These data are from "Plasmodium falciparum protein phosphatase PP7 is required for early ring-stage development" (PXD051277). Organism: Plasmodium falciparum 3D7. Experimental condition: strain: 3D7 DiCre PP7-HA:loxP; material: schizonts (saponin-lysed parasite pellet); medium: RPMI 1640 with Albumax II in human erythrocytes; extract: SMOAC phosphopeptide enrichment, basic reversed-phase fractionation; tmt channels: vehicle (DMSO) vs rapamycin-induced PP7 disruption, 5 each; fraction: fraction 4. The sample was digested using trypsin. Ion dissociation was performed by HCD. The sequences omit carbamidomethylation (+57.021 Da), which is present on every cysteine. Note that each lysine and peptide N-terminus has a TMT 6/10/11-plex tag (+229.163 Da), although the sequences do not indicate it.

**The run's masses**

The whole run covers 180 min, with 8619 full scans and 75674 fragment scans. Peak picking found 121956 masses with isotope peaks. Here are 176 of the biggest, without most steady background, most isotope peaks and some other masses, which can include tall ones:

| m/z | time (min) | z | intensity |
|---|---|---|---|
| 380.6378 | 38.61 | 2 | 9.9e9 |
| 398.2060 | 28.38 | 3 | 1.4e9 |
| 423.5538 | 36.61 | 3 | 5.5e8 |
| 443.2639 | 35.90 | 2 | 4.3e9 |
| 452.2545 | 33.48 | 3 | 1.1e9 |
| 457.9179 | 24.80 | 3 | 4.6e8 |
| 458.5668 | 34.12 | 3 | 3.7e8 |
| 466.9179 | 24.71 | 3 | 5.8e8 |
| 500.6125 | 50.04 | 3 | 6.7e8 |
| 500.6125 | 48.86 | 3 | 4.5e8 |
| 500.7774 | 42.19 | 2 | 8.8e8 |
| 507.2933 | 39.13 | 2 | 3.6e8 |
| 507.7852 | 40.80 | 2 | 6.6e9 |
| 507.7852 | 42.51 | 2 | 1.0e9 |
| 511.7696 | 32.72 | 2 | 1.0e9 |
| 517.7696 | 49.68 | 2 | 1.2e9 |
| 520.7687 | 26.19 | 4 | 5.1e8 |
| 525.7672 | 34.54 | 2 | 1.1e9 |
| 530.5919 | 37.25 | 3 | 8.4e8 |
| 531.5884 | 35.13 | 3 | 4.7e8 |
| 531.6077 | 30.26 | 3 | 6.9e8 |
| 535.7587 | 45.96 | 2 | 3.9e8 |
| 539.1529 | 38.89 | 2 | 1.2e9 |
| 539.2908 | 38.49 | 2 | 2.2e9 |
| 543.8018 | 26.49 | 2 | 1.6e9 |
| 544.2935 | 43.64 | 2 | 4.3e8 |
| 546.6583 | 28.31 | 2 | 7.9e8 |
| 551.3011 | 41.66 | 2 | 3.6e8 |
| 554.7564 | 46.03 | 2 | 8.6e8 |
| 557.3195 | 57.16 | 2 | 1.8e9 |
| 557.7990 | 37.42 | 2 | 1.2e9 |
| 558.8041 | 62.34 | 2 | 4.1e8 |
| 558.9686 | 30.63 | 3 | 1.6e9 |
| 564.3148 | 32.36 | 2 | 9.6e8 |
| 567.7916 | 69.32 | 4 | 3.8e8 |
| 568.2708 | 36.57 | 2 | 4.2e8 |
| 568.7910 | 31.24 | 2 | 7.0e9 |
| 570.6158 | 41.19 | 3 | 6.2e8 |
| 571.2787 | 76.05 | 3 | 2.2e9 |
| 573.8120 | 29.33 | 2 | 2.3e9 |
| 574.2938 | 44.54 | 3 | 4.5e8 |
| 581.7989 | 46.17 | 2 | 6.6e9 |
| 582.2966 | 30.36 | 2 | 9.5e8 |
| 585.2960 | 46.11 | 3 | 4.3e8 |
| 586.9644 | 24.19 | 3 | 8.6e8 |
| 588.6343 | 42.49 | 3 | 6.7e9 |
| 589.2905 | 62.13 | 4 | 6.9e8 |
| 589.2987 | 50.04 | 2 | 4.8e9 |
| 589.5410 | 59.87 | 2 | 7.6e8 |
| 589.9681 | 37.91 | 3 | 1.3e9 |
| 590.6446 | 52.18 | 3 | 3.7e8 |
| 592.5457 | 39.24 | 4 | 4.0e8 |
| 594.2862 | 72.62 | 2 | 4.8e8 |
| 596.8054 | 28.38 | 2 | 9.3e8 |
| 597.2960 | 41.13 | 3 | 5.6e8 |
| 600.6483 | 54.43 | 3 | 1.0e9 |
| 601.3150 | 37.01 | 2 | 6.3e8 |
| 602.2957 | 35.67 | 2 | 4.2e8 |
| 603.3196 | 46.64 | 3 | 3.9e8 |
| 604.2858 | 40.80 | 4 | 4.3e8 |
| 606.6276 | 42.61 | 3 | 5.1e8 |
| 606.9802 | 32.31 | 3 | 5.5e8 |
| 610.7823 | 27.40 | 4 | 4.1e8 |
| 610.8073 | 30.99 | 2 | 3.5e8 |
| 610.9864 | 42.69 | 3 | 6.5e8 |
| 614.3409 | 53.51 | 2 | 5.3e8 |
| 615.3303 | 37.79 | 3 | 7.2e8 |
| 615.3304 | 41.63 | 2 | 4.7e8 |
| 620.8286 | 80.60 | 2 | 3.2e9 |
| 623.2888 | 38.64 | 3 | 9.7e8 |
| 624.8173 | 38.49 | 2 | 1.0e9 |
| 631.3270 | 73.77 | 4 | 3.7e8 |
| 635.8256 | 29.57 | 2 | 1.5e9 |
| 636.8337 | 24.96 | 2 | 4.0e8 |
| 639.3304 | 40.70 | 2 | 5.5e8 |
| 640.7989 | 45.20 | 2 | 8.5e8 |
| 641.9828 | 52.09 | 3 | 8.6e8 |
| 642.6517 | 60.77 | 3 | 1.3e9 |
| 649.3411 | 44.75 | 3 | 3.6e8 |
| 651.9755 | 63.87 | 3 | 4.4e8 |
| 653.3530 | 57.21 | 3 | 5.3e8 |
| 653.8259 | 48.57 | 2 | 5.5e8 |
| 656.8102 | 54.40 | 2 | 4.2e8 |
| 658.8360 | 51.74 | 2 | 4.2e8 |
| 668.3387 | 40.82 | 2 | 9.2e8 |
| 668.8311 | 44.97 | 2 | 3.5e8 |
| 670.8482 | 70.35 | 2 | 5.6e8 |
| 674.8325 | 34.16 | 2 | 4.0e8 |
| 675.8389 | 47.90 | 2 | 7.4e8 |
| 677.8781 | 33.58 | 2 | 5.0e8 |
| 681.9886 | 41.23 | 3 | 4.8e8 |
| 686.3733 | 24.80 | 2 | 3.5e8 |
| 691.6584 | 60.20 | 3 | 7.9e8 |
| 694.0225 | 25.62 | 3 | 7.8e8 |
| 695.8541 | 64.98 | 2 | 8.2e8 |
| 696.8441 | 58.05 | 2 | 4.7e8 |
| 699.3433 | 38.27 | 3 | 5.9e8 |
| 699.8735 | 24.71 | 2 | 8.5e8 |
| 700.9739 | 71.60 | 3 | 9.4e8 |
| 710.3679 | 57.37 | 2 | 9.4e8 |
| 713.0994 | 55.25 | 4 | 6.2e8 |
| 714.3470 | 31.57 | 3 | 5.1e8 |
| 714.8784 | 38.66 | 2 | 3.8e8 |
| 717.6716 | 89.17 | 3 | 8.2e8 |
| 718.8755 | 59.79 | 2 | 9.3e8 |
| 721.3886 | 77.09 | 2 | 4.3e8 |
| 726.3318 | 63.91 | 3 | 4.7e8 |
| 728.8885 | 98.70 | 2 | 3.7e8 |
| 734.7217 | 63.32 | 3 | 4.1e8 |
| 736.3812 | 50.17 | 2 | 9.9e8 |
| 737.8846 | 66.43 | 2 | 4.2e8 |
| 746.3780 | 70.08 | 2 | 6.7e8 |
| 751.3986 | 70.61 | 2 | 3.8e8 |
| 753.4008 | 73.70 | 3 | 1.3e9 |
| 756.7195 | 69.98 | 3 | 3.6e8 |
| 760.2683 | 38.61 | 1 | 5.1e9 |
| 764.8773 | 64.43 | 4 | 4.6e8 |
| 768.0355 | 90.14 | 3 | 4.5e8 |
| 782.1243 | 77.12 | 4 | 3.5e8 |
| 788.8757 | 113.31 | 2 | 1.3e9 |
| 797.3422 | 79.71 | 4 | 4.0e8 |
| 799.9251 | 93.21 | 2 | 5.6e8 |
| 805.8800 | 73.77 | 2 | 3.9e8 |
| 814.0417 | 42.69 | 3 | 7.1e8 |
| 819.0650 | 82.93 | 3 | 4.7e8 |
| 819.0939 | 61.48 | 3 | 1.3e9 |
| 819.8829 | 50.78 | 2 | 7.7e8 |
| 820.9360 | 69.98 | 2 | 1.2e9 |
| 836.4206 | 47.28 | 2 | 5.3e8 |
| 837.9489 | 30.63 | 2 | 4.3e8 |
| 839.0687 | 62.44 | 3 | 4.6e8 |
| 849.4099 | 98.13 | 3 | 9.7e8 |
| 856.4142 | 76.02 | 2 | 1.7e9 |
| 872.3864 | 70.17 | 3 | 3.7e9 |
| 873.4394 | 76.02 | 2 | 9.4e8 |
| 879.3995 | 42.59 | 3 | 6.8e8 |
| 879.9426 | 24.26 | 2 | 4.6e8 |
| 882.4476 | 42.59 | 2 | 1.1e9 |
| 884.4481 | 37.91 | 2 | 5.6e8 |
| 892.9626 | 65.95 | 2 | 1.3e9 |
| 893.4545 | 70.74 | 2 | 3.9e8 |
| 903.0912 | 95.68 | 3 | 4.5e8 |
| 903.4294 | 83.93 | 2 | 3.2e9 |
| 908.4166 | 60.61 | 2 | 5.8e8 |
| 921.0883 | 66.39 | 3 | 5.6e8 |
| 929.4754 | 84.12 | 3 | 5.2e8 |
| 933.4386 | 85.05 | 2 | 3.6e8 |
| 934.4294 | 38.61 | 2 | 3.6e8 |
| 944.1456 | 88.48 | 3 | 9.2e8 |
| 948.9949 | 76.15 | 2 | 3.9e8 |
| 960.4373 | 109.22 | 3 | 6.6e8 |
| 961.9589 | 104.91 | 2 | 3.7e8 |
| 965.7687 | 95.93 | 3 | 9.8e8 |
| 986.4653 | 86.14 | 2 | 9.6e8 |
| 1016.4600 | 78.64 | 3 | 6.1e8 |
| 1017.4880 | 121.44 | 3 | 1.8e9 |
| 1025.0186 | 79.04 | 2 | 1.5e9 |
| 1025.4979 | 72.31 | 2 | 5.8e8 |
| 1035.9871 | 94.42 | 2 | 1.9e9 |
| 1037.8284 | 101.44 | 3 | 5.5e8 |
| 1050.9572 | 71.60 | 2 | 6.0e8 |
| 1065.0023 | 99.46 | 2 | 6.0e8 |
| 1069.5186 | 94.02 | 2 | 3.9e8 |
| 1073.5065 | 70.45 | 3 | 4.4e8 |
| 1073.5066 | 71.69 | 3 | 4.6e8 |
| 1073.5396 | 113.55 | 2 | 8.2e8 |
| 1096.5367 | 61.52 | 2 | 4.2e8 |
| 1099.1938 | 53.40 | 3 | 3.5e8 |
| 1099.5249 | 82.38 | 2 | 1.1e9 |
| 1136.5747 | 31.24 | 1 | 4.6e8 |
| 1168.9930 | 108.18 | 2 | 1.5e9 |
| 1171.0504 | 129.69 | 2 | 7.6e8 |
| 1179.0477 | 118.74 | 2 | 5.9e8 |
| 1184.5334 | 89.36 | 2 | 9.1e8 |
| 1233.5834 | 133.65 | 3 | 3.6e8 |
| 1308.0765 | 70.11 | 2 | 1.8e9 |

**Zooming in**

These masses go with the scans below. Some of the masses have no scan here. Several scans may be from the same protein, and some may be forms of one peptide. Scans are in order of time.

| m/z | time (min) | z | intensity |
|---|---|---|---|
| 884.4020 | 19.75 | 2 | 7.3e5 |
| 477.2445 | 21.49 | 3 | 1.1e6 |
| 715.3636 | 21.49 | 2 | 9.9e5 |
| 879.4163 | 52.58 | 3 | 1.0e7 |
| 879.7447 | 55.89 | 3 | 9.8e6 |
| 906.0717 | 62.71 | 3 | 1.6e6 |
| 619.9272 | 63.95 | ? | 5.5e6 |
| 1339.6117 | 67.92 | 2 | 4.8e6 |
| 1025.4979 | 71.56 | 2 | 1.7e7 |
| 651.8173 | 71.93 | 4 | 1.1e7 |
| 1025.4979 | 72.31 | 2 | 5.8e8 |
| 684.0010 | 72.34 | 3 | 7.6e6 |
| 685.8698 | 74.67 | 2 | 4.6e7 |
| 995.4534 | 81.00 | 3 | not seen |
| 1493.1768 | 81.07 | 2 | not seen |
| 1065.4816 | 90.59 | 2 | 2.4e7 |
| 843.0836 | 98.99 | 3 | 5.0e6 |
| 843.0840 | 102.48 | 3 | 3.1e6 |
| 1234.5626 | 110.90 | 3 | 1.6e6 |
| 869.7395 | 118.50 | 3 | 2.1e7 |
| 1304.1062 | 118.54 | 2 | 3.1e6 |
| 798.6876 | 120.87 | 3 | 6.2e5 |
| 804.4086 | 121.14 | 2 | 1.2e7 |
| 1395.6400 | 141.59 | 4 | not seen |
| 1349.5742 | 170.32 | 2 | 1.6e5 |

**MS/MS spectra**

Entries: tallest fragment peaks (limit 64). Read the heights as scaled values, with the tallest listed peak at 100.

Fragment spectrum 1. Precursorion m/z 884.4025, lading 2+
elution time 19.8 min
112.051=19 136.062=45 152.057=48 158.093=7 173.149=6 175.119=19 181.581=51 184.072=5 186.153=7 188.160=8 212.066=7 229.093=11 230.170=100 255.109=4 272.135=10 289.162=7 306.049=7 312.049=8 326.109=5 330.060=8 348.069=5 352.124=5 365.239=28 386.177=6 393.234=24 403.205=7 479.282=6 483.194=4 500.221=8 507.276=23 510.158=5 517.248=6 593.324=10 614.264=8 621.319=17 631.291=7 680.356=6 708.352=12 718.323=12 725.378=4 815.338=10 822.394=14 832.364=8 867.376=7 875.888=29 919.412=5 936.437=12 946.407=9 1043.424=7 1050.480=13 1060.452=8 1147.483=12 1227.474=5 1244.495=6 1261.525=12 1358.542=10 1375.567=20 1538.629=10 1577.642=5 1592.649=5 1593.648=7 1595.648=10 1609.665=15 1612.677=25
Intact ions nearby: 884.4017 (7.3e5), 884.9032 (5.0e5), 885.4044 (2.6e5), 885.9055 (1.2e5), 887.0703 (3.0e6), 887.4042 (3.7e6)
Assignment: YNNSNNNSNNNNR
Estimated probability: 99%
Other contenders: none in contention
From: Uncharacterized protein (PF3D7_0531100, Q8I3F7)
Interpreted peaks: cleaved tag (230.170) | p-NH3++ (875.888) | a_1+ (365.239) | b_1+ (393.234) | b_2+ (507.276) | y_12+ (1375.567) | y_1+ (175.119) | b_3+ (621.319) | b_5+ (822.394) | b_7+ (1050.480) | b_6+ (936.437) | y_11+ (1261.525) | y_10+ (1147.483) | b_4+ (708.352) | y_6+ (718.323) | int(NN) (229.093) | a_3+ (593.324) | y_7-NH3+ (815.338) | y_12-NH3+ (1358.542) | y_2-NH3+ (272.135) | y_8+ (946.407) | y_9+ (1060.452) | y_4-NH3+ (500.221) | y_7+ (832.364) | y_5-NH3+ (614.264) | y_5+ (631.291) | y_1-NH3+ (158.093) | y_3+ (403.205) | y_2+ (289.162) | y_9-NH3+ (1043.424) | y_3-NH3+ (386.177) | y_4+ (517.248) | y_11-NH3+ (1244.495) | a_2+ (479.282) | a_4+ (680.356) | b_6-NH3+ (919.412)

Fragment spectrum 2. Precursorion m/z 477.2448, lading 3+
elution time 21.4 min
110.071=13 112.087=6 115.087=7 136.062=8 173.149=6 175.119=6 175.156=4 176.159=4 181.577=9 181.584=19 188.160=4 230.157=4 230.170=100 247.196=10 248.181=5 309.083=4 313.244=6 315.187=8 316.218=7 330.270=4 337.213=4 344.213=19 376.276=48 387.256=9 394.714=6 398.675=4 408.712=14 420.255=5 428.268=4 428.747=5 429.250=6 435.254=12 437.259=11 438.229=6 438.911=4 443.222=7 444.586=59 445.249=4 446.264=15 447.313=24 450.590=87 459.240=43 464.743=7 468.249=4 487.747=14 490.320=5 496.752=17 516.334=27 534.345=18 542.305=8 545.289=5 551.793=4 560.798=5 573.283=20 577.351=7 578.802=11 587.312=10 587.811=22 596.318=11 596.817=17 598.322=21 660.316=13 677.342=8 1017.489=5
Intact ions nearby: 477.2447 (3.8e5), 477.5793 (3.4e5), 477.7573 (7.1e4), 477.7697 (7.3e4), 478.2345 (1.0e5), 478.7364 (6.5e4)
Assignment: NDNSRS[Phospho]AK
Estimated probability: 85%
Other contenders: NDNS[Phospho]RSAK 10%
From: Monocarboxylate transporter, putative (PF3D7_0926400, C0H564)
Interpreted peaks (first sequence): cleaved tag (230.170) | p-H3PO4+++ (444.586) | y_1+ (376.276) | b_2+ (459.240) | y_3-H3PO4+ (516.334) | y_2+ (447.313) | b_3+ (573.283) | b_1+ (344.213) | b_5++ (408.712) | b_4+ (660.316) | y_6-H3PO4++ (437.259) | a_1+ (316.218) | b_6-H3PO4++ (443.222) | imm. R-NH3 (112.087) | a_3+ (545.289)

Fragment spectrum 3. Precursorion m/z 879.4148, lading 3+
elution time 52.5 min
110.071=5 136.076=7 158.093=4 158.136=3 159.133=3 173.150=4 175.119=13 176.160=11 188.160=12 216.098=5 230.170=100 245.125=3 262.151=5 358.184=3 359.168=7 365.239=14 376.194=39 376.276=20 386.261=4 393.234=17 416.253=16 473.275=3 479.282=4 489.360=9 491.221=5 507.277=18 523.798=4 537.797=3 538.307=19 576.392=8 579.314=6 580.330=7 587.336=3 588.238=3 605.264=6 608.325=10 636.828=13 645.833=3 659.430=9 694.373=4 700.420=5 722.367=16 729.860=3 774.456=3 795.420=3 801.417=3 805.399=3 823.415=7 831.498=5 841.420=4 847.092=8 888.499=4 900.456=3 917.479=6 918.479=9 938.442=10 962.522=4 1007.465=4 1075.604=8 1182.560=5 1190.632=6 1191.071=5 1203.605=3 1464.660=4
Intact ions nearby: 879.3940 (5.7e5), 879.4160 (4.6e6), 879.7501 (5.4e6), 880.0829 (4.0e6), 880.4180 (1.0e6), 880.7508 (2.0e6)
Assignment: YNTNTDS[Phospho]NNIDIKNDNSR
Estimated probability: 99%
Other contenders: none in contention
From: Monocarboxylate transporter, putative (PF3D7_0926400, C0H564)
Interpreted peaks: cleaved tag (230.170) | y_3+ (376.194) | y_7++ (538.307) | b_2+ (507.277) | b_1+ (393.234) | b_4+ (722.367) | a_1+ (365.239) | y_1+ (175.119) | b_6+ (938.442) | b_3+ (608.325) | y_7+ (1075.604) | imm. Y (136.076) | y_3-NH3+ (359.168) | b_5+ (823.415) | a_3+ (580.330) | y_5+ (605.264) | y_8+ (1190.632) | y_2+ (262.151) | int(DIKN) (700.420) | int(NT) (216.098) | y_4+ (491.221) | a_2+ (479.282) | y_1-NH3+ (158.093) | y_6+ (962.522) | a_4+ (694.373) | b_7-H3PO4+ (1007.465) | y_2-NH3+ (245.125) | a_5+ (795.420) | y_5-NH3+ (588.238) | y_3-H2O+ (358.184) | int(KND) (587.336) | b_5-H2O+ (805.399)

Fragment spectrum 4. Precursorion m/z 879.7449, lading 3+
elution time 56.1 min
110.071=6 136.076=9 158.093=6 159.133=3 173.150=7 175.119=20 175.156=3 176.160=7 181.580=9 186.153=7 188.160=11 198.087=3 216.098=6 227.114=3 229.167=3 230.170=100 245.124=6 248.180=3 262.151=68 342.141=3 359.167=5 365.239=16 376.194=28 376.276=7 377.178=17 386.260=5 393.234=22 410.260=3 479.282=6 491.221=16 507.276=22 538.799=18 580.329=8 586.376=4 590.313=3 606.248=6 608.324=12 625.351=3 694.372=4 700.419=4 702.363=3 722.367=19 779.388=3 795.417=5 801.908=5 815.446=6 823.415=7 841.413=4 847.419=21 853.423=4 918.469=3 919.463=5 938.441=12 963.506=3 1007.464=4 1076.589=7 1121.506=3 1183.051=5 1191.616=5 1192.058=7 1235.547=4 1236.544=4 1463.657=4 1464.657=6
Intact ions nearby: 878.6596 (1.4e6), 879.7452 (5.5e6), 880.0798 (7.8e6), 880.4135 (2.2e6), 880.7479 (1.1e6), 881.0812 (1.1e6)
Assignment: YNTNTDS[Phospho]NNIDIKNDNSR at M+1
Estimated probability: 75%
Other contenders: none in contention
From: Monocarboxylate transporter, putative (PF3D7_0926400, C0H564), if the peptide is right
Interpreted peaks: cleaved tag (230.170) | y_2+ (262.151) | y_3+ (376.194) | b_2+ (507.276) | b_1+ (393.234) | y_1+ (175.119) | b_4+ (722.367) | y_4+ (491.221) | a_1+ (365.239) | b_6+ (938.441) | b_3+ (608.324) | imm. Y (136.076) | a_3+ (580.329) | b_5+ (823.415) | y_2-NH3+ (245.124) | y_1-NH3+ (158.093) | b_11-H3PO4+ isotope (1464.657) | a_2+ (479.282) | int(NT) (216.098) | y_3-NH3+ (359.167) | a_5+ (795.417) | b_11-H3PO4+ (1463.657) | b_9-H3PO4+ isotope (1236.544) | a_4+ (694.372) | b_9-H3PO4+ (1235.547) | int(DIKN) (700.419) | int(DIK) (586.376) | b_7-H3PO4+ (1007.464) | b_8-H3PO4+ (1121.506) | int(NT-H2O) (198.087) | b_3-H2O+ (590.313)

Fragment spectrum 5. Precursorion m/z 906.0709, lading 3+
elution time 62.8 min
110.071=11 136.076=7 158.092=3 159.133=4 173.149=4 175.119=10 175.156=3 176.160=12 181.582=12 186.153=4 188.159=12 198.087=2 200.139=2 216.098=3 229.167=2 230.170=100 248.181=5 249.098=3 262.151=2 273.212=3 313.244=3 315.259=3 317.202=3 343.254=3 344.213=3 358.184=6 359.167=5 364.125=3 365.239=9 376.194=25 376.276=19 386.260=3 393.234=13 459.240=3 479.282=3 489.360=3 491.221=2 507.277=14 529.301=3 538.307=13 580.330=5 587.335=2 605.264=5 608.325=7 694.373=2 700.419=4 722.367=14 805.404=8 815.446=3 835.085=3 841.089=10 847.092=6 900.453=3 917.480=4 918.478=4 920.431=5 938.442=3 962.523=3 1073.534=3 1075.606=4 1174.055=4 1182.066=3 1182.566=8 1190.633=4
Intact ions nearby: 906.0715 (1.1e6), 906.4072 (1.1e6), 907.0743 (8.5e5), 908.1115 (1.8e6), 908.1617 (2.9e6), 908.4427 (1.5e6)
Relative to scan 3, this peptide measures about 79.97 Da heavier. Shared peaks include that scan's y_2+, y_3+, y_4+, y_5+, y_6+, y_7+, y_7++ and y_8+.
Assignment: YNTNT[Phospho]DS[Phospho]NNIDIKNDNSR
Estimated probability: 99%
Other contenders: none in contention
From: Monocarboxylate transporter, putative (PF3D7_0926400, C0H564)
Interpreted peaks: cleaved tag (230.170) | y_3+ (376.194) | b_2+ (507.277) | b_4+ (722.367) | y_7++ (538.307) | b_1+ (393.234) | y_1+ (175.119) | a_1+ (365.239) | b_5-H3PO4+ (805.404) | b_3+ (608.325) | imm. Y (136.076) | y_3-H2O+ (358.184) | b_6-H3PO4+ (920.431) | y_3-NH3+ (359.167) | a_3+ (580.330) | y_5+ (605.264) | y_8+ (1190.633) | y_7+ (1075.606) | int(DIKN) (700.419) | a_2+ (479.282) | y_6+ (962.523) | y_1-NH3+ (158.092) | y_7-H2O++ (529.301) | y_2+ (262.151) | y_4+ (491.221) | a_4+ (694.373) | int(KND) (587.335)

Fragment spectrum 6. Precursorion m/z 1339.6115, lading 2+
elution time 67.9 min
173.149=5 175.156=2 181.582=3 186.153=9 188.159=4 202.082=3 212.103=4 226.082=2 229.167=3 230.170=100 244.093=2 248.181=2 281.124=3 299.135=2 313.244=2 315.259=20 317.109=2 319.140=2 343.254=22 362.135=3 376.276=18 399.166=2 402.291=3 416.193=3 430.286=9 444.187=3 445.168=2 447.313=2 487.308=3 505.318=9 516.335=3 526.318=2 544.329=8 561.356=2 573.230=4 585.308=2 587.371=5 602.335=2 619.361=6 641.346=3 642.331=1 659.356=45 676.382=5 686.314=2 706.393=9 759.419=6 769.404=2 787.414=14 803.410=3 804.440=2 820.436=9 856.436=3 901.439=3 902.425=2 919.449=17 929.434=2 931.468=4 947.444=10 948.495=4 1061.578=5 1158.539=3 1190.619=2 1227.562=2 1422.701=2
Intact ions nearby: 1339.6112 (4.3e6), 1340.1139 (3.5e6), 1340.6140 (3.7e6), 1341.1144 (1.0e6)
Assignment: ISNDQCPNS[Phospho]YELQNSNEK
Estimated probability: 95%
Other contenders: none in contention
From: Uncharacterized protein (PF3D7_0531100, Q8I3F7)
Interpreted peaks: cleaved tag (230.170) | b_4+ (659.356) | b_1+ (343.254) | a_1+ (315.259) | y_1+ (376.276) | a_6+ (919.449) | b_5+ (787.414) | b_6+ (947.444) | b_2+ (430.286) | y_5+ (820.436) | y_2+ (505.318) | y_4+ (706.393) | b_3+ (544.329) | a_5+ (759.419) | y_3+ (619.361) | y_7+ (1061.578) | y_6+ (948.495) | y_6-NH3+ (931.468) | int(PN) (212.103) | a_3+ (516.335) | b_4-H2O+ (641.346) | y_2-H2O+ (487.308) | b_8+ (1158.539) | int(SN) (202.082) | y_5-NH3+ (803.410) | a_2+ (402.291) | int(QNSN) (444.187) | int(SND) (317.109) | b_9-H3PO4+ (1227.562) | int(SNDQ) (445.168) | y_8+ (1190.619) | b_3-H2O+ (526.318) | y_3-NH3+ (602.335) | b_5-H2O+ (769.404) | int(DQ) (244.093) | y_10-H3PO4+ (1422.701) | b_6-H2O+ (929.434) | b_4-NH3+ (642.331)

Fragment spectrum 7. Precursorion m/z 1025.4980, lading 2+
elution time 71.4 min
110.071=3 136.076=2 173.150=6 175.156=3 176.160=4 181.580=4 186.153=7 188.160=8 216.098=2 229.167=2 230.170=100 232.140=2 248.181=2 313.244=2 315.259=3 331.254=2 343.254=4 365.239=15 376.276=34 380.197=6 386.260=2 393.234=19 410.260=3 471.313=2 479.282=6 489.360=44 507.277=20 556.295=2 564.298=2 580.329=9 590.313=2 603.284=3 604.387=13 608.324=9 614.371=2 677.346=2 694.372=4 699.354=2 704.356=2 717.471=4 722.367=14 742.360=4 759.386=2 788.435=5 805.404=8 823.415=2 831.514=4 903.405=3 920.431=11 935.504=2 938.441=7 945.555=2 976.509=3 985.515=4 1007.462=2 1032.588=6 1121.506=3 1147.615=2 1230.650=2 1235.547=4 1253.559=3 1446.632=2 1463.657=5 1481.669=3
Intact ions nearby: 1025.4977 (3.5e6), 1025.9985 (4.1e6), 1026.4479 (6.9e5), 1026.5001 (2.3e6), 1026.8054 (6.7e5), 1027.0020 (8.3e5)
Against scan 3, the neutral mass is about 586.24 Da lighter. Shared peaks include that scan's b_1+, b_2+, b_3+ and b_4+. Shifted by that mass: that scan's y_6+ to 376.276 (y_1+ here), y_7+ to 489.360 (y_2+ here), y_8+ to 604.387 (y_3+ here).
Assignment: YNTNT[Phospho]DSNNIDIK
Estimated probability: 70%
Other contenders: YNTNTDS[Phospho]NNIDIK 25%
From: Monocarboxylate transporter, putative (PF3D7_0926400, C0H564)
Interpreted peaks (first sequence): cleaved tag (230.170) | y_2+ (489.360) | y_1+ (376.276) | b_2+ (507.277) | b_1+ (393.234) | a_1+ (365.239) | b_4+ (722.367) | y_3+ (604.387) | b_6-H3PO4+ (920.431) | b_3+ (608.324) | a_3+ (580.329) | b_5-H3PO4+ (805.404) | a_2+ (479.282) | y_7+ (1032.588) | b_11-H3PO4+ (1463.657) | a_4+ (694.372) | y_4+ (717.471) | b_9-H3PO4+ (1235.547) | y_5+ (831.514) | p-H3PO4++ (976.509) | b_8-H3PO4+ (1121.506) | y_8+ (1147.615) | imm. Y (136.076) | int(NT) (216.098) | b_3-H2O+ (590.313) | b_7-H3PO4+ (1007.462) | y_6+ (945.555) | y_9-H3PO4+ (1230.650) | b_4-H2O+ (704.356)

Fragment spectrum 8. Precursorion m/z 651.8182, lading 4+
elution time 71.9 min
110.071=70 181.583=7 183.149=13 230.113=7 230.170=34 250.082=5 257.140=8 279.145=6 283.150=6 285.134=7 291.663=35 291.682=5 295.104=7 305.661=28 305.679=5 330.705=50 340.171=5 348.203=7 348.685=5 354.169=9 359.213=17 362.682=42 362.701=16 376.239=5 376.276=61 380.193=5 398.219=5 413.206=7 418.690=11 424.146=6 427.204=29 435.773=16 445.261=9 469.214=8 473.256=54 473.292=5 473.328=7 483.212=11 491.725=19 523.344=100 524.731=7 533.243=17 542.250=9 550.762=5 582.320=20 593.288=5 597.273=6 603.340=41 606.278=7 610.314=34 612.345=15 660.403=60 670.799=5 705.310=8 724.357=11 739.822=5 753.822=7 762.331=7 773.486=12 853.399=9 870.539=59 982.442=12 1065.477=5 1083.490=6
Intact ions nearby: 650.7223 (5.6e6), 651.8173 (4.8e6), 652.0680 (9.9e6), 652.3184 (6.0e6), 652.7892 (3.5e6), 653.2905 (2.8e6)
Assignment: ENHNEETQES[Phospho]NIPIHFK
Estimated probability: 98%
Other contenders: none in contention
From: Uncharacterized protein (PF3D7_0531100, Q8I3F7)
Interpreted peaks: y_2+ (523.344) | imm. H (110.071) | y_1+ (376.276) | y_3+ (660.403) | y_5+ (870.539) | b_2+ (473.256) | y_3++ (330.705) | b_4++ (362.682) | cleaved tag (230.170) | b_3+ (610.314) | b_5++ (427.204) | b_3++ (305.661) | a_3+ (582.320) | b_6++ (491.725) | b_7-H2O++ (533.243) | b_1+ (359.213) | y_5++ (435.773) | b_6+ (982.442) | y_4+ (773.486) | b_6-NH3++ (483.212) | b_5-NH3++ (418.690) | b_4+ (724.357) | a_2+ (445.261) | b_7++ (542.250) | b_4-NH3++ (354.169) | b_5+ (853.399) | int(HF-CO) (257.140) | b_10-H3PO4++ (705.310) | b_11-H3PO4++ (762.331) | int(TQ) (230.113) | b_8++ (606.278) | int(HF) (285.134) | int(PIH) (348.203) | b_7+ (1083.490) | b_8-H2O++ (597.273) | int(IHF) (398.219) | b_9++ (670.799) | b_3-NH3+ (593.288) | b_7-H2O+ (1065.477)

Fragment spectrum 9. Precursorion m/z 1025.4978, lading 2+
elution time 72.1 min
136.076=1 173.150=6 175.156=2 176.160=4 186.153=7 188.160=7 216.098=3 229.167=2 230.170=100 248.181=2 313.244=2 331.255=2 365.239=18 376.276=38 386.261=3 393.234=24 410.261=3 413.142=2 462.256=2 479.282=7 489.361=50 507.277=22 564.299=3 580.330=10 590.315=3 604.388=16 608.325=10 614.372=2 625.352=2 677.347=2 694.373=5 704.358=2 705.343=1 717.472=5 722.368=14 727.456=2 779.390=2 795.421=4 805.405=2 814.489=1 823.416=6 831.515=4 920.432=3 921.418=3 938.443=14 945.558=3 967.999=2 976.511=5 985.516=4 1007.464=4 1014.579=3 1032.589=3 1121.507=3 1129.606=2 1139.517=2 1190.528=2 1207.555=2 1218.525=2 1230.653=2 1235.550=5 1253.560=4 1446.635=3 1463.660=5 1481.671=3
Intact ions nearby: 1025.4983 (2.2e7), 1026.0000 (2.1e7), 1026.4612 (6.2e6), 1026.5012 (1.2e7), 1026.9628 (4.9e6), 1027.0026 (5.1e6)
Against scan 3, the neutral mass is about 586.24 Da lighter. Recurring here: scan 3's b_1+, b_2+, b_3+, b_4+, b_5+ and b_6+. Moved by the same mass: scan 3's y_6+ to 376.276 (y_1+ here), y_7+ to 489.361 (y_2+ here), y_8+ to 604.388 (y_3+ here).
Assignment: YNTNTDS[Phospho]NNIDIK
Estimated probability: 99%
Other contenders: none in contention
From: Monocarboxylate transporter, putative (PF3D7_0926400, C0H564)
Interpreted peaks: cleaved tag (230.170) | y_2+ (489.361) | y_1+ (376.276) | b_1+ (393.234) | b_2+ (507.277) | a_1+ (365.239) | y_3+ (604.388) | b_6+ (938.443) | b_4+ (722.368) | b_3+ (608.325) | a_3+ (580.330) | a_2+ (479.282) | b_5+ (823.416) | b_9-H3PO4+ (1235.550) | p-H3PO4++ (976.511) | b_11-H3PO4+ (1463.660) | y_4+ (717.472) | a_4+ (694.373) | a_5+ (795.421) | b_7-H3PO4+ (1007.464) | y_5+ (831.515) | y_7-H3PO4+ (1014.579) | b_8-H3PO4+ (1121.507) | b_6-NH3+ (921.418) | int(NT) (216.098) | b_6-H2O+ (920.432) | b_3-H2O+ (590.315) | y_6+ (945.558) | y_8-H3PO4+ (1129.606) | b_4-H2O+ (704.358) | b_5-H2O+ (805.405) | y_9-H3PO4+ (1230.653) | y_5-NH3+ (814.489) | b_4-NH3+ (705.343) | imm. Y (136.076)

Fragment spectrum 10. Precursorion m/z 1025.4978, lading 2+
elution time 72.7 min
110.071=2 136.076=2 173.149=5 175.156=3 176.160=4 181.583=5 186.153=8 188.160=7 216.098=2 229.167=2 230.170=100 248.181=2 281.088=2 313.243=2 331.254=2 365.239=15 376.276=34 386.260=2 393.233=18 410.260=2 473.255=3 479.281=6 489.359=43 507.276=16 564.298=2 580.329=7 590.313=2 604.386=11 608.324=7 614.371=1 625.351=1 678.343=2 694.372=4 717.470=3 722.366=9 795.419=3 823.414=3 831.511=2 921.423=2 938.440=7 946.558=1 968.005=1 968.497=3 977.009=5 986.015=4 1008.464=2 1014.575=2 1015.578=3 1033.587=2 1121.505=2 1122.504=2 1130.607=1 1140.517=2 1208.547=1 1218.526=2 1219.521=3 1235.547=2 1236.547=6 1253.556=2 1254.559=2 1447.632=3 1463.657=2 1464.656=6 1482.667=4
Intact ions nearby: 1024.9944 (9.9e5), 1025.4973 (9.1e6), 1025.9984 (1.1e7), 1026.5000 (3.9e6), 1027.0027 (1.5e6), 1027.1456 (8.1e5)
The same precursor as scan 9. The peaks in common include scan 9's b_4+, b_5+, b_6+, y_1+, y_2+, y_3+, y_4+ and y_5+.
Assignment: YNTNTDS[Phospho]NNIDIK
Estimated probability: 99%
Other contenders: none in contention
From: Monocarboxylate transporter, putative (PF3D7_0926400, C0H564)
Interpreted peaks: cleaved tag (230.170) | y_2+ (489.359) | y_1+ (376.276) | b_1+ (393.233) | b_2+ (507.276) | a_1+ (365.239) | y_3+ (604.386) | b_4+ (722.366) | a_3+ (580.329) | b_6+ (938.440) | b_3+ (608.324) | a_2+ (479.281) | a_4+ (694.372) | b_5+ (823.414) | a_5+ (795.419) | y_4+ (717.470) | int(NT) (216.098) | b_8-H3PO4+ isotope (1122.504) | imm. Y (136.076) | b_6-NH3+ (921.423) | y_5+ (831.511) | b_8-H3PO4+ (1121.505) | b_9-H3PO4+ (1235.547) | b_11-H3PO4+ (1463.657) | b_3-H2O+ (590.313) | y_7-H3PO4+ (1014.575)

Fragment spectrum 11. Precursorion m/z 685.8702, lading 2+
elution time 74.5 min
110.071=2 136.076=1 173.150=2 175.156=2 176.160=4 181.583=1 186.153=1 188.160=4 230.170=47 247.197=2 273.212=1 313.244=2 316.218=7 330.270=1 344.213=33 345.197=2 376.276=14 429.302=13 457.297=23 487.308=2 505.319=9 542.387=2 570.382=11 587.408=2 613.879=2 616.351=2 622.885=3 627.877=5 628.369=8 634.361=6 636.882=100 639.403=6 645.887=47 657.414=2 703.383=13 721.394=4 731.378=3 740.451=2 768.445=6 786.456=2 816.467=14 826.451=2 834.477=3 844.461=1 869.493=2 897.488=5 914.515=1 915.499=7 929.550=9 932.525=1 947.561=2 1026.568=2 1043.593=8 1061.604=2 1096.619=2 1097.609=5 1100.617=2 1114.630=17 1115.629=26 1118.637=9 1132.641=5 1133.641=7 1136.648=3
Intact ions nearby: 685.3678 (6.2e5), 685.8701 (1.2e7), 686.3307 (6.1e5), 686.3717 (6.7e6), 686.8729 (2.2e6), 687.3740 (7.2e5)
Assignment: NLLS[Phospho]EEK
Estimated probability: 99%
Other contenders: none in contention
From: Monocarboxylate transporter, putative (PF3D7_0926400, C0H564)
Interpreted peaks: p-H3PO4++ (636.882) | cleaved tag (230.170) | b_1+ (344.213) | b_2+ (457.297) | y_1+ (376.276) | y_5-H3PO4+ (816.467) | a_2+ (429.302) | y_4-H3PO4+ (703.383) | b_3+ (570.382) | y_6-H3PO4+ (929.550) | y_2+ (505.319) | a_1+ (316.218) | b_4-H3PO4+ (639.403) | y_3+ (634.361) | b_5-H3PO4+ (768.445) | b_6-H3PO4+ (897.488) | y_3-H2O+ (616.351) | a_3+ (542.387) | y_2-H2O+ (487.308)

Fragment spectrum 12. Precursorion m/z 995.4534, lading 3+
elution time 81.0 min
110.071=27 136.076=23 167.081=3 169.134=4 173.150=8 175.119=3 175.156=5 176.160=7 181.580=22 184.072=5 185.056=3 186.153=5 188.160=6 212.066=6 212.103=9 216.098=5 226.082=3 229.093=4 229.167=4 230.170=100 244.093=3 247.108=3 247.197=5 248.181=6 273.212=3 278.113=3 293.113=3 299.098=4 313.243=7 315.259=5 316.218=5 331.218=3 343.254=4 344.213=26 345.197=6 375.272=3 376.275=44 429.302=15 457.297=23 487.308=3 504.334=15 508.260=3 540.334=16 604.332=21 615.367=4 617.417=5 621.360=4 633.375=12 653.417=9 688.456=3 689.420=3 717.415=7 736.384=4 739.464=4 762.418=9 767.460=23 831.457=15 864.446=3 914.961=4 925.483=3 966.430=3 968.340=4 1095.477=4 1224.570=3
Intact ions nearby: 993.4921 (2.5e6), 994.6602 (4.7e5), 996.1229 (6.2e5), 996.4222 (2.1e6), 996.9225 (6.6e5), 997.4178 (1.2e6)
Assignment: NIM[Oxidation]INPNT[Phospho]NNEYDSNYEEQK
Estimated probability: 40%
Other contenders: NIM[Oxidation]INPNTNNEYDS[Phospho]NYEEQK 40%; NIM[Oxidation]INPNTNNEY[Phospho]DSNYEEQK 20%
From: Uncharacterized protein (PF3D7_0531100, Q8I3F7)
Interpreted peaks (first sequence): cleaved tag (230.170) | y_1+ (376.275) | b_1+ (344.213) | imm. Y (136.076) | b_5-CH4SO+ (767.460) | b_2+ (457.297) | b_3+ (604.332) | b_3-CH4SO+ (540.334) | a_2+ (429.302) | b_5+ (831.457) | y_2+ (504.334) | y_3+ (633.375) | y_4+ (762.418) | b_4-CH4SO+ (653.417) | b_4+ (717.415) | a_1+ (316.218) | y_3-H2O+ (615.367) | y_2-NH3+ (487.308) | y_5+ (925.483) | a_4+ (689.420)

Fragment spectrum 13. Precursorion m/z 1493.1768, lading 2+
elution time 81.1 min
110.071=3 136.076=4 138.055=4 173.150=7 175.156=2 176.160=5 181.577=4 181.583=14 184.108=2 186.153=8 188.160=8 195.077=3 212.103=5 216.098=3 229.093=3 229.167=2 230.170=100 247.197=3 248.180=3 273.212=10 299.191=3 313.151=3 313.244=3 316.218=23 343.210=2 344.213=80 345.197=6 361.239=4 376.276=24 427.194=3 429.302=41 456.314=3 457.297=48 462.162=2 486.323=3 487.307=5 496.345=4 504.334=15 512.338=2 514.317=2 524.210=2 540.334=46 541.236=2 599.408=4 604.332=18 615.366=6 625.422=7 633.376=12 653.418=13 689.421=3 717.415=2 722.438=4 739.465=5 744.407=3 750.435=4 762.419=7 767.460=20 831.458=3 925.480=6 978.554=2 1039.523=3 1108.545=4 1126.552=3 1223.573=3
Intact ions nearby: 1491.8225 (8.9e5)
Assignment: NIM[Oxidation]INPNTNNEYDS[Phospho]NYEEQK at M+1
Estimated probability: 90%
Other contenders: NIM[Oxidation]INPNT[Phospho]NNEYDSNYEEQK at M+1 5%
From: Uncharacterized protein (PF3D7_0531100, Q8I3F7)
Interpreted peaks (first sequence): cleaved tag (230.170) | b_1+ (344.213) | b_2+ (457.297) | b_3-CH4SO+ (540.334) | a_2+ (429.302) | y_1+ (376.276) | a_1+ (316.218) | b_5-CH4SO+ (767.460) | b_3+ (604.332) | y_2+ (504.334) | b_4-CH4SO+ (653.418) | y_3+ (633.376) | y_4+ (762.419) | y_3-H2O+ (615.366) | y_5+ (925.480) | int(NP) (212.103) | y_2-NH3+ (487.307) | y_7-H3PO4+ (1108.545) | imm. Y (136.076) | y_4-H2O+ (744.407) | y_8-H3PO4+ (1223.573) | b_5+ (831.458) | a_4+ (689.421) | int(PNT) (313.151) | int(NPNT) (427.194) | y_6+ (1039.523) | y_2-H2O+ (486.323) | int(NN) (229.093) | int(NT) (216.098) | int(PNTNN) (541.236) | int(NP-CO) (184.108) | b_7-CH4SO+ (978.554) | b_4+ (717.415)

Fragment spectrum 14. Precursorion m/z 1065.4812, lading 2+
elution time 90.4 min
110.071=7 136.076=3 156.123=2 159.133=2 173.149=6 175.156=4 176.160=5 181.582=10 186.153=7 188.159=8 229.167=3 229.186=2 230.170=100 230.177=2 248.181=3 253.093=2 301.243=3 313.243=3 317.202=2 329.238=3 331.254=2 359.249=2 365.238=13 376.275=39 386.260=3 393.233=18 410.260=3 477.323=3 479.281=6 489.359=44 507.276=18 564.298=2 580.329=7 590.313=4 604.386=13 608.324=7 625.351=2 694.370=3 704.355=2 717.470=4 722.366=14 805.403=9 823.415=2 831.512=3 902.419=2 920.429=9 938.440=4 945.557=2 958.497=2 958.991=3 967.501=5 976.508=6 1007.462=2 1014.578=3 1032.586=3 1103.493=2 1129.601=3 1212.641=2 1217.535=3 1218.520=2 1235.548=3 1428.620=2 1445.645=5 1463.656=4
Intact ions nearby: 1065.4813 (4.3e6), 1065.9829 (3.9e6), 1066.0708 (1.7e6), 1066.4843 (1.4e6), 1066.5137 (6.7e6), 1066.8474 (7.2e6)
Compared with scan 9, the neutral mass is about 79.97 Da heavier. The peaks in common include scan 9's b_3+, b_4+, y_1+, y_2+, y_3+, y_4+, y_5+ and y_6+.
Assignment: YNTNT[Phospho]DS[Phospho]NNIDIK
Estimated probability: 99%
Other contenders: none in contention
From: Monocarboxylate transporter, putative (PF3D7_0926400, C0H564)
Interpreted peaks: cleaved tag (230.170) | y_2+ (489.359) | y_1+ (376.275) | b_1+ (393.233) | b_2+ (507.276) | b_4+ (722.366) | a_1+ (365.238) | y_3+ (604.386) | b_5-H3PO4+ (805.403) | b_6-H3PO4+ (920.429) | b_3+ (608.324) | a_3+ (580.329) | a_2+ (479.281) | y_4+ (717.470) | b_3-H2O+ (590.313) | y_7-H3PO4+ (1014.578) | y_5+ (831.512) | a_4+ (694.370) | y_8-H3PO4+ (1129.601) | imm. Y (136.076) | b_4-H2O+ (704.355) | y_6+ (945.557) | y_1-NH3+ (359.249)

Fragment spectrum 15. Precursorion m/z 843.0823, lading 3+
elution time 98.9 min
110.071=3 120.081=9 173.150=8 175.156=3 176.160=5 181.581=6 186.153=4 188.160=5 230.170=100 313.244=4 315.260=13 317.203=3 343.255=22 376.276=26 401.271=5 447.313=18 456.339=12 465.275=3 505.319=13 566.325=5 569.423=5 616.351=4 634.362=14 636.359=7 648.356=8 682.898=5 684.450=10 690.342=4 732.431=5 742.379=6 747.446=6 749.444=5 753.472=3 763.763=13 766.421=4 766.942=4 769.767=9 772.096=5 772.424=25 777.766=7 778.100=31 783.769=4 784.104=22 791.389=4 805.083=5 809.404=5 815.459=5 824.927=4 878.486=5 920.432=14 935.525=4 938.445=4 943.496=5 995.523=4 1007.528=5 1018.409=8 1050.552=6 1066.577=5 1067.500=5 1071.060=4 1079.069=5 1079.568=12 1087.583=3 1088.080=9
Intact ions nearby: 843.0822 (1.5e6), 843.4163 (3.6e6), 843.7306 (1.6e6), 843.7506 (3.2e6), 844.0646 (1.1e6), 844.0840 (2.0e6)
Assignment: IILDS[Phospho]VS[Phospho]DKECSDAK
Estimated probability: 95%
Other contenders: none in contention
From: DNA mismatch repair protein (PF3D7_0505500, Q8I447)
Interpreted peaks: cleaved tag (230.170) | y_1+ (376.276) | b_1+ (343.255) | y_2+ (447.313) | y_6-H2O+ (920.432) | a_1+ (315.260) | b_2+ (456.339) | b_4+ (684.450) | y_7++ (648.356) | b_3+ (569.423) | y_5+ (809.404) | y_5-H2O+ (791.389) | y_6+ (938.445) | b_5-H3PO4+ (753.472)

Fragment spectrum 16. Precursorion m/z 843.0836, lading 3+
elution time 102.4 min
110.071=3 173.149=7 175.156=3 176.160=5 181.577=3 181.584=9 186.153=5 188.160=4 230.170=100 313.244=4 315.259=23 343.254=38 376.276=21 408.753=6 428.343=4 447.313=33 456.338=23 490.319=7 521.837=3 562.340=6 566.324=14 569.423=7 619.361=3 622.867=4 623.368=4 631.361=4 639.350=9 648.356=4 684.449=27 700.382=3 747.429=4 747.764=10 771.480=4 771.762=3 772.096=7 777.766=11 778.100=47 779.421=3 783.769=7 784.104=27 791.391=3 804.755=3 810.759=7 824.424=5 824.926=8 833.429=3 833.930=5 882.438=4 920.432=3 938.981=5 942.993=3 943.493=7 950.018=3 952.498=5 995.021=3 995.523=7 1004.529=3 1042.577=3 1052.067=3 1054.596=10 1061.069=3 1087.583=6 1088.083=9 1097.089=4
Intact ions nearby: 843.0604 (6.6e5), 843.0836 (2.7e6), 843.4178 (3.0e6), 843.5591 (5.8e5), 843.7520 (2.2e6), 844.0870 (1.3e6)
Same precursor as scan 15, but 4 min later. A modification may sit on another residue here, which would move the fragments between the two sites. Recurring here: that scan's b_1+, b_2+, b_3+, b_4+, y_1+ and y_2+.
Assignment: IILDSVS[Phospho]DKECS[Phospho]DAK
Estimated probability: 85%
Other contenders: IILDS[Phospho]VSDKECS[Phospho]DAK 15%
From: DNA mismatch repair protein (PF3D7_0505500, Q8I447)
Interpreted peaks (first sequence): cleaved tag (230.170) | b_1+ (343.254) | y_2+ (447.313) | b_4+ (684.449) | b_2+ (456.338) | a_1+ (315.259) | y_1+ (376.276) | b_8-H3PO4+ (1054.596) | y_7-H3PO4++ (639.350) | b_3+ (569.423) | y_3+ (562.340) | y_4-H3PO4+ (631.361) | b_5+ (771.480) | a_2+ (428.343) | y_6-H3PO4+ (920.432) | y_5-H3PO4+ (791.391)

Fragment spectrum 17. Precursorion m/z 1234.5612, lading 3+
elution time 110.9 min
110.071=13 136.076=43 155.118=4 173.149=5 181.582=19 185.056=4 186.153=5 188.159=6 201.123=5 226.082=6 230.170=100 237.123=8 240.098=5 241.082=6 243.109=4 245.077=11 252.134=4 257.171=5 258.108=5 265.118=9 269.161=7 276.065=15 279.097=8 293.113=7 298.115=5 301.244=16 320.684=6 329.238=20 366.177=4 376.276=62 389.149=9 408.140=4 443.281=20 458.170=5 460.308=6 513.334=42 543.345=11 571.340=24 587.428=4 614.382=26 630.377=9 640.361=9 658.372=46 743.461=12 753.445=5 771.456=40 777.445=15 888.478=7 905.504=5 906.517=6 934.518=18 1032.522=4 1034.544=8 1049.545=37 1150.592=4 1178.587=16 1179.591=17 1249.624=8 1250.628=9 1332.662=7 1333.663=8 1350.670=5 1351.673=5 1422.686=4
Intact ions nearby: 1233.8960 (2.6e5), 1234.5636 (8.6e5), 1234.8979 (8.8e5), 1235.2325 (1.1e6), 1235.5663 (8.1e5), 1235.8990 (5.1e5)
Assignment: VNQSLYDEATYEENNS[Phospho]ICDIEQYTHK
Estimated probability: 70%
Other contenders: VNQSLYDEATY[Phospho]EENNSICDIEQYTHK 25%
From: Uncharacterized protein (PF3D7_0531100, Q8I3F7)
Interpreted peaks (first sequence): cleaved tag (230.170) | y_1+ (376.276) | b_4+ (658.372) | imm. Y (136.076) | y_2+ (513.334) | b_5+ (771.456) | b_7+ (1049.545) | y_3+ (614.382) | b_3+ (571.340) | b_1+ (329.238) | b_2+ (443.281) | b_6+ (934.518) | b_8+ isotope (1179.591) | a_1+ (301.244) | b_8+ (1178.587) | y_4+ (777.445) | int(CD) (276.065) | imm. H (110.071) | a_5+ (743.461) | int(DE) (245.077) | a_3+ (543.345) | a_4+ (630.377) | int(TY) (265.118) | b_4-H2O+ (640.361) | int(ICD) (389.149) | b_9+ isotope (1250.628) | b_9+ (1249.624) | int(TY-CO) (237.123) | int(YD) (279.097) | b_10-H2O+ isotope (1333.663) | y_6+ (1034.544) | b_10-H2O+ (1332.662) | int(YE) (293.113) | y_5-NH3+ (888.478) | b_10+ isotope (1351.673) | y_5+ (905.504) | b_10+ (1350.670) | b_5-H2O+ (753.445) | int(SL) (201.123) | int(EQ) (258.108) | int(EQ-H2O) (240.098) | y_2++ (257.171) | a_8+ (1150.592) | int(YDE) (408.140) | b_7-NH3+ (1032.522) | y_9+ (1422.686) | int(NQ) (243.109)

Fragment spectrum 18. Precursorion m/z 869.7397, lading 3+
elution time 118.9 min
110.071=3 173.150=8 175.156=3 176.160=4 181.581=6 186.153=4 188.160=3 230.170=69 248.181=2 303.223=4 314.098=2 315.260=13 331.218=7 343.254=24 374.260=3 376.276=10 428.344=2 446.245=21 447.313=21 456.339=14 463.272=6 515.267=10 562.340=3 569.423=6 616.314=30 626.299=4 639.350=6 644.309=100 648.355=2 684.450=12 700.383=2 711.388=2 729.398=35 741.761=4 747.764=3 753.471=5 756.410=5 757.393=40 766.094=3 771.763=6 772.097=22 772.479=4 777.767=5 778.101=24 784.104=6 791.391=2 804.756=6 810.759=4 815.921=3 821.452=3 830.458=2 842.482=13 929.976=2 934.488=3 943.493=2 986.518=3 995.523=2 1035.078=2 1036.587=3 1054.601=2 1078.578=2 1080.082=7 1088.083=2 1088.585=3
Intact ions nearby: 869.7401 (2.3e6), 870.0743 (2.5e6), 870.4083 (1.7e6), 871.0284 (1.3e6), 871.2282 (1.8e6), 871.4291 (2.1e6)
Against scan 16, this peptide measures about 79.97 Da heavier. Recurring here: scan 16's b_1+, b_2+, b_3+, b_4+, y_1+, y_2+ and y_3+.
Assignment: IILDS[Phospho]VS[Phospho]DKECS[Phospho]DAK
Estimated probability: 98%
Other contenders: none in contention
From: DNA mismatch repair protein (PF3D7_0505500, Q8I447)
Interpreted peaks: cleaved tag (230.170) | b_1+ (343.254) | y_2+ (447.313) | b_2+ (456.339) | a_1+ (315.260) | b_4+ (684.450) | y_1+ (376.276) | b_3+ (569.423) | y_7-H3PO4++ (639.350) | b_5-H3PO4+ (753.471) | y_3+ (562.340) | y_5-H3PO4+ (791.391) | a_2+ (428.344)

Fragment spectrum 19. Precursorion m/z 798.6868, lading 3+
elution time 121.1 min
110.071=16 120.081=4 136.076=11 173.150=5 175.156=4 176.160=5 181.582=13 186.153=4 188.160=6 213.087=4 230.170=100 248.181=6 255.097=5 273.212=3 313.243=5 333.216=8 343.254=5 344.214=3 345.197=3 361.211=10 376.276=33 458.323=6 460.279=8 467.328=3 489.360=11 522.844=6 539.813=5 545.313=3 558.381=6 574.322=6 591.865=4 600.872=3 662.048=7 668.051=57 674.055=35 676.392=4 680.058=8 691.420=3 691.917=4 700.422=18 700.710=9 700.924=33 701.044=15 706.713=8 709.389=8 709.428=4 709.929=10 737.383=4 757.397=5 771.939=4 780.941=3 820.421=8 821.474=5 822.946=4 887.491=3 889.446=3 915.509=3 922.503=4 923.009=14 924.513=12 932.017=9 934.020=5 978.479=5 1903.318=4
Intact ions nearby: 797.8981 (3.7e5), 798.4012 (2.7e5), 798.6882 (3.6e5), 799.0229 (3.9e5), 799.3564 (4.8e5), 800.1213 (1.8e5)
Assignment: no reliable match

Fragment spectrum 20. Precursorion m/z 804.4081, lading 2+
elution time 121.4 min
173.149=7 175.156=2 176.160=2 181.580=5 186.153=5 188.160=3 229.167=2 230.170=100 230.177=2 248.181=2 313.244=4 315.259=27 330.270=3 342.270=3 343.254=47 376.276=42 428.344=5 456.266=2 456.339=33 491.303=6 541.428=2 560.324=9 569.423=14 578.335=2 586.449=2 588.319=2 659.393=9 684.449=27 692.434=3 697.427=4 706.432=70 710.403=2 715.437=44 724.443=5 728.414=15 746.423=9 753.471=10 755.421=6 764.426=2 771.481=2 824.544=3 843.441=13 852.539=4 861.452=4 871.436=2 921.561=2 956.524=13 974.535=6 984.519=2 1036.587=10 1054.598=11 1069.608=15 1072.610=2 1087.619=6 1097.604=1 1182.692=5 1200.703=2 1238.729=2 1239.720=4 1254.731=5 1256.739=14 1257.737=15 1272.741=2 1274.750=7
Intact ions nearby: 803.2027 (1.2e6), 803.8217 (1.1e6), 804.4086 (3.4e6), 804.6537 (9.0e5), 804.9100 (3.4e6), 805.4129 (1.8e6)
Relative to scan 15, the neutral mass is about 919.42 Da lighter. Shared peaks include that scan's b_1+, b_2+, b_3+, b_4+ and y_1+.
Assignment: IILDS[Phospho]VS[Phospho]DK
Estimated probability: 99%
Other contenders: none in contention
From: DNA mismatch repair protein (PF3D7_0505500, Q8I447)
Interpreted peaks: cleaved tag (230.170) | b_1+ (343.254) | y_1+ (376.276) | b_2+ (456.339) | b_4+ (684.449) | a_1+ (315.259) | b_3+ (569.423) | b_5-H3PO4+ (753.471) | y_4-H3PO4+ (659.393) | y_3-H3PO4+ (560.324) | y_2+ (491.303) | p-H3PO4++ (755.421) | a_2+ (428.344) | b_6-H3PO4+ (852.539) | a_3+ (541.428)

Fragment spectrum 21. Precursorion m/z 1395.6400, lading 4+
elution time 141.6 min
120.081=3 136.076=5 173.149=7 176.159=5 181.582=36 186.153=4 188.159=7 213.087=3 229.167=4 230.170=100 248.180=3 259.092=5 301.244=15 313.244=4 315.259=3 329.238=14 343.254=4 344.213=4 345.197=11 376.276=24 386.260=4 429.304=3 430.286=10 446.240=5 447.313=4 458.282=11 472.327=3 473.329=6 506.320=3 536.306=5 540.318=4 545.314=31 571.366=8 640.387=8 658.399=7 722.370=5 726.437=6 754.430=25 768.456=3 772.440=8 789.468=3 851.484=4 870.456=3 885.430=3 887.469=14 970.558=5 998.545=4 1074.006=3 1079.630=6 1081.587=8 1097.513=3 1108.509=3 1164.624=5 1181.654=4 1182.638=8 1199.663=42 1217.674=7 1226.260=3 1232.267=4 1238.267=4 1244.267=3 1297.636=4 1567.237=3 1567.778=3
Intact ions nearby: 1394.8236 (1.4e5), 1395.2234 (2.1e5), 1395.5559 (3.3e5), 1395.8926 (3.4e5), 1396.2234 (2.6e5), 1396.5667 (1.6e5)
Assignment: none found

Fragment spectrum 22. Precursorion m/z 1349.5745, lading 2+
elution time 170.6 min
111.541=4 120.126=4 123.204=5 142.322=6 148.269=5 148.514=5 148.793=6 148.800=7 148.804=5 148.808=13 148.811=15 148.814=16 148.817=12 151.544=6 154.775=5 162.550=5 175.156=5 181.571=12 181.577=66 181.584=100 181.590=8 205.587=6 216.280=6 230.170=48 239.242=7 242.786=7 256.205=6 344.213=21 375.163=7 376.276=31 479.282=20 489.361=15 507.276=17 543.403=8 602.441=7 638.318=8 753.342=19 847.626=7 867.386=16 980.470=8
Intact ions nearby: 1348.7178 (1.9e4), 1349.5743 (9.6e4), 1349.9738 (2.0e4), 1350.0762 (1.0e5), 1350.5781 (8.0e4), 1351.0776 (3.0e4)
Assignment: NYMDNLES[Phospho]S[Phospho]T[Phospho]EDDIIIK
Estimated probability: 90%
Other contenders: none in contention
From: DNA mismatch repair protein (PF3D7_0505500, Q8I447)
Interpreted peaks: cleaved tag (230.170) | y_1+ (376.276) | b_1+ (344.213) | a_2+ (479.282) | b_4+ (753.342) | b_2+ (507.276) | b_5+ (867.386) | y_2+ (489.361) | b_6+ (980.470) | b_3+ (638.318) | y_3+ (602.441)

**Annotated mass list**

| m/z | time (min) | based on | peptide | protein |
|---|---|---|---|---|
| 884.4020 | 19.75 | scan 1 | YNNSNNNSNNNNR | Uncharacterized protein (Q8I3F7) |
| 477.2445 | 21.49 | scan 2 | NDNSRS[Phospho]AK (site uncertain) | Monocarboxylate transporter, putative (C0H564) |
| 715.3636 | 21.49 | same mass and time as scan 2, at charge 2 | NDNSRS[Phospho]AK (site uncertain) | Monocarboxylate transporter, putative (C0H564) |
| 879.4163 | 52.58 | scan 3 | YNTNTDS[Phospho]NNIDIKNDNSR | Monocarboxylate transporter, putative (C0H564) |
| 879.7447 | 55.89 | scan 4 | YNTNTDS[Phospho]NNIDIKNDNSR at M+1 (uncertain) | Monocarboxylate transporter, putative (C0H564), if the peptide is right |
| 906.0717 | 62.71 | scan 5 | YNTNT[Phospho]DS[Phospho]NNIDIKNDNSR | Monocarboxylate transporter, putative (C0H564) |
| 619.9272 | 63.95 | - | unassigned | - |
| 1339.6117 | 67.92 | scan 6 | ISNDQCPNS[Phospho]YELQNSNEK | Uncharacterized protein (Q8I3F7) |
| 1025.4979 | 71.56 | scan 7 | YNTNT[Phospho]DSNNIDIK (site uncertain) | Monocarboxylate transporter, putative (C0H564) |
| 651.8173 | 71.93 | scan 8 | ENHNEETQES[Phospho]NIPIHFK | Uncharacterized protein (Q8I3F7) |
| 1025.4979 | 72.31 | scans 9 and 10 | YNTNTDS[Phospho]NNIDIK | Monocarboxylate transporter, putative (C0H564) |
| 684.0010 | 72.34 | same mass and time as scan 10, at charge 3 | YNTNTDS[Phospho]NNIDIK | Monocarboxylate transporter, putative (C0H564) |
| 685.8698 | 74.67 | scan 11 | NLLS[Phospho]EEK | Monocarboxylate transporter, putative (C0H564) |
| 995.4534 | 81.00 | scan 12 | NIM[Oxidation]INPNT[Phospho]NNEYDSNYEEQK (site uncertain) | Uncharacterized protein (Q8I3F7) |
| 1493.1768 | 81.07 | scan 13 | NIM[Oxidation]INPNTNNEYDS[Phospho]NYEEQK at M+1 (site uncertain) | Uncharacterized protein (Q8I3F7) |
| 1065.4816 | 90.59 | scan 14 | YNTNT[Phospho]DS[Phospho]NNIDIK | Monocarboxylate transporter, putative (C0H564) |
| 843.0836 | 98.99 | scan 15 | IILDS[Phospho]VS[Phospho]DKECSDAK | DNA mismatch repair protein (Q8I447) |
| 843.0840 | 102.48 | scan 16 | IILDSVS[Phospho]DKECS[Phospho]DAK (site uncertain) | DNA mismatch repair protein (Q8I447) |
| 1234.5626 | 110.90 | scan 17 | VNQSLYDEATYEENNS[Phospho]ICDIEQYTHK (site uncertain) | Uncharacterized protein (Q8I3F7) |
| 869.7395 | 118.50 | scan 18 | IILDS[Phospho]VS[Phospho]DKECS[Phospho]DAK | DNA mismatch repair protein (Q8I447) |
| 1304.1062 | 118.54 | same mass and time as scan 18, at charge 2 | IILDS[Phospho]VS[Phospho]DKECS[Phospho]DAK | DNA mismatch repair protein (Q8I447) |
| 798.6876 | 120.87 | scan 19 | unassigned | - |
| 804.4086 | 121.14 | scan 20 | IILDS[Phospho]VS[Phospho]DK | DNA mismatch repair protein (Q8I447) |
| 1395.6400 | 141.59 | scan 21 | unassigned | - |
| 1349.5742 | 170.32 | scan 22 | NYMDNLES[Phospho]S[Phospho]T[Phospho]EDDIIIK | DNA mismatch repair protein (Q8I447) |

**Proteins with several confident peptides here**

- Scans 1, 6, 8, 12, 13 and 17: 5 peptides of Uncharacterized protein (PF3D7_0531100, Q8I3F7). These scans cover residues 244-263, 712-728, 1052-1069, 1294-1319 and 1660-1672 of its 2698 residues.
- Scans 2, 3, 5, 7, 9, 10, 11 and 14: 4 peptides of Monocarboxylate transporter, putative (PF3D7_0926400, C0H564). These scans cover residues 234-240 and 269-289 of its 529 residues. Scan 4 may belong here too.
- Scans 15, 16, 18, 20 and 22: 3 peptides of DNA mismatch repair protein (PF3D7_0505500, Q8I447). These scans cover residues 231-247 and 252-266 of its 1350 residues.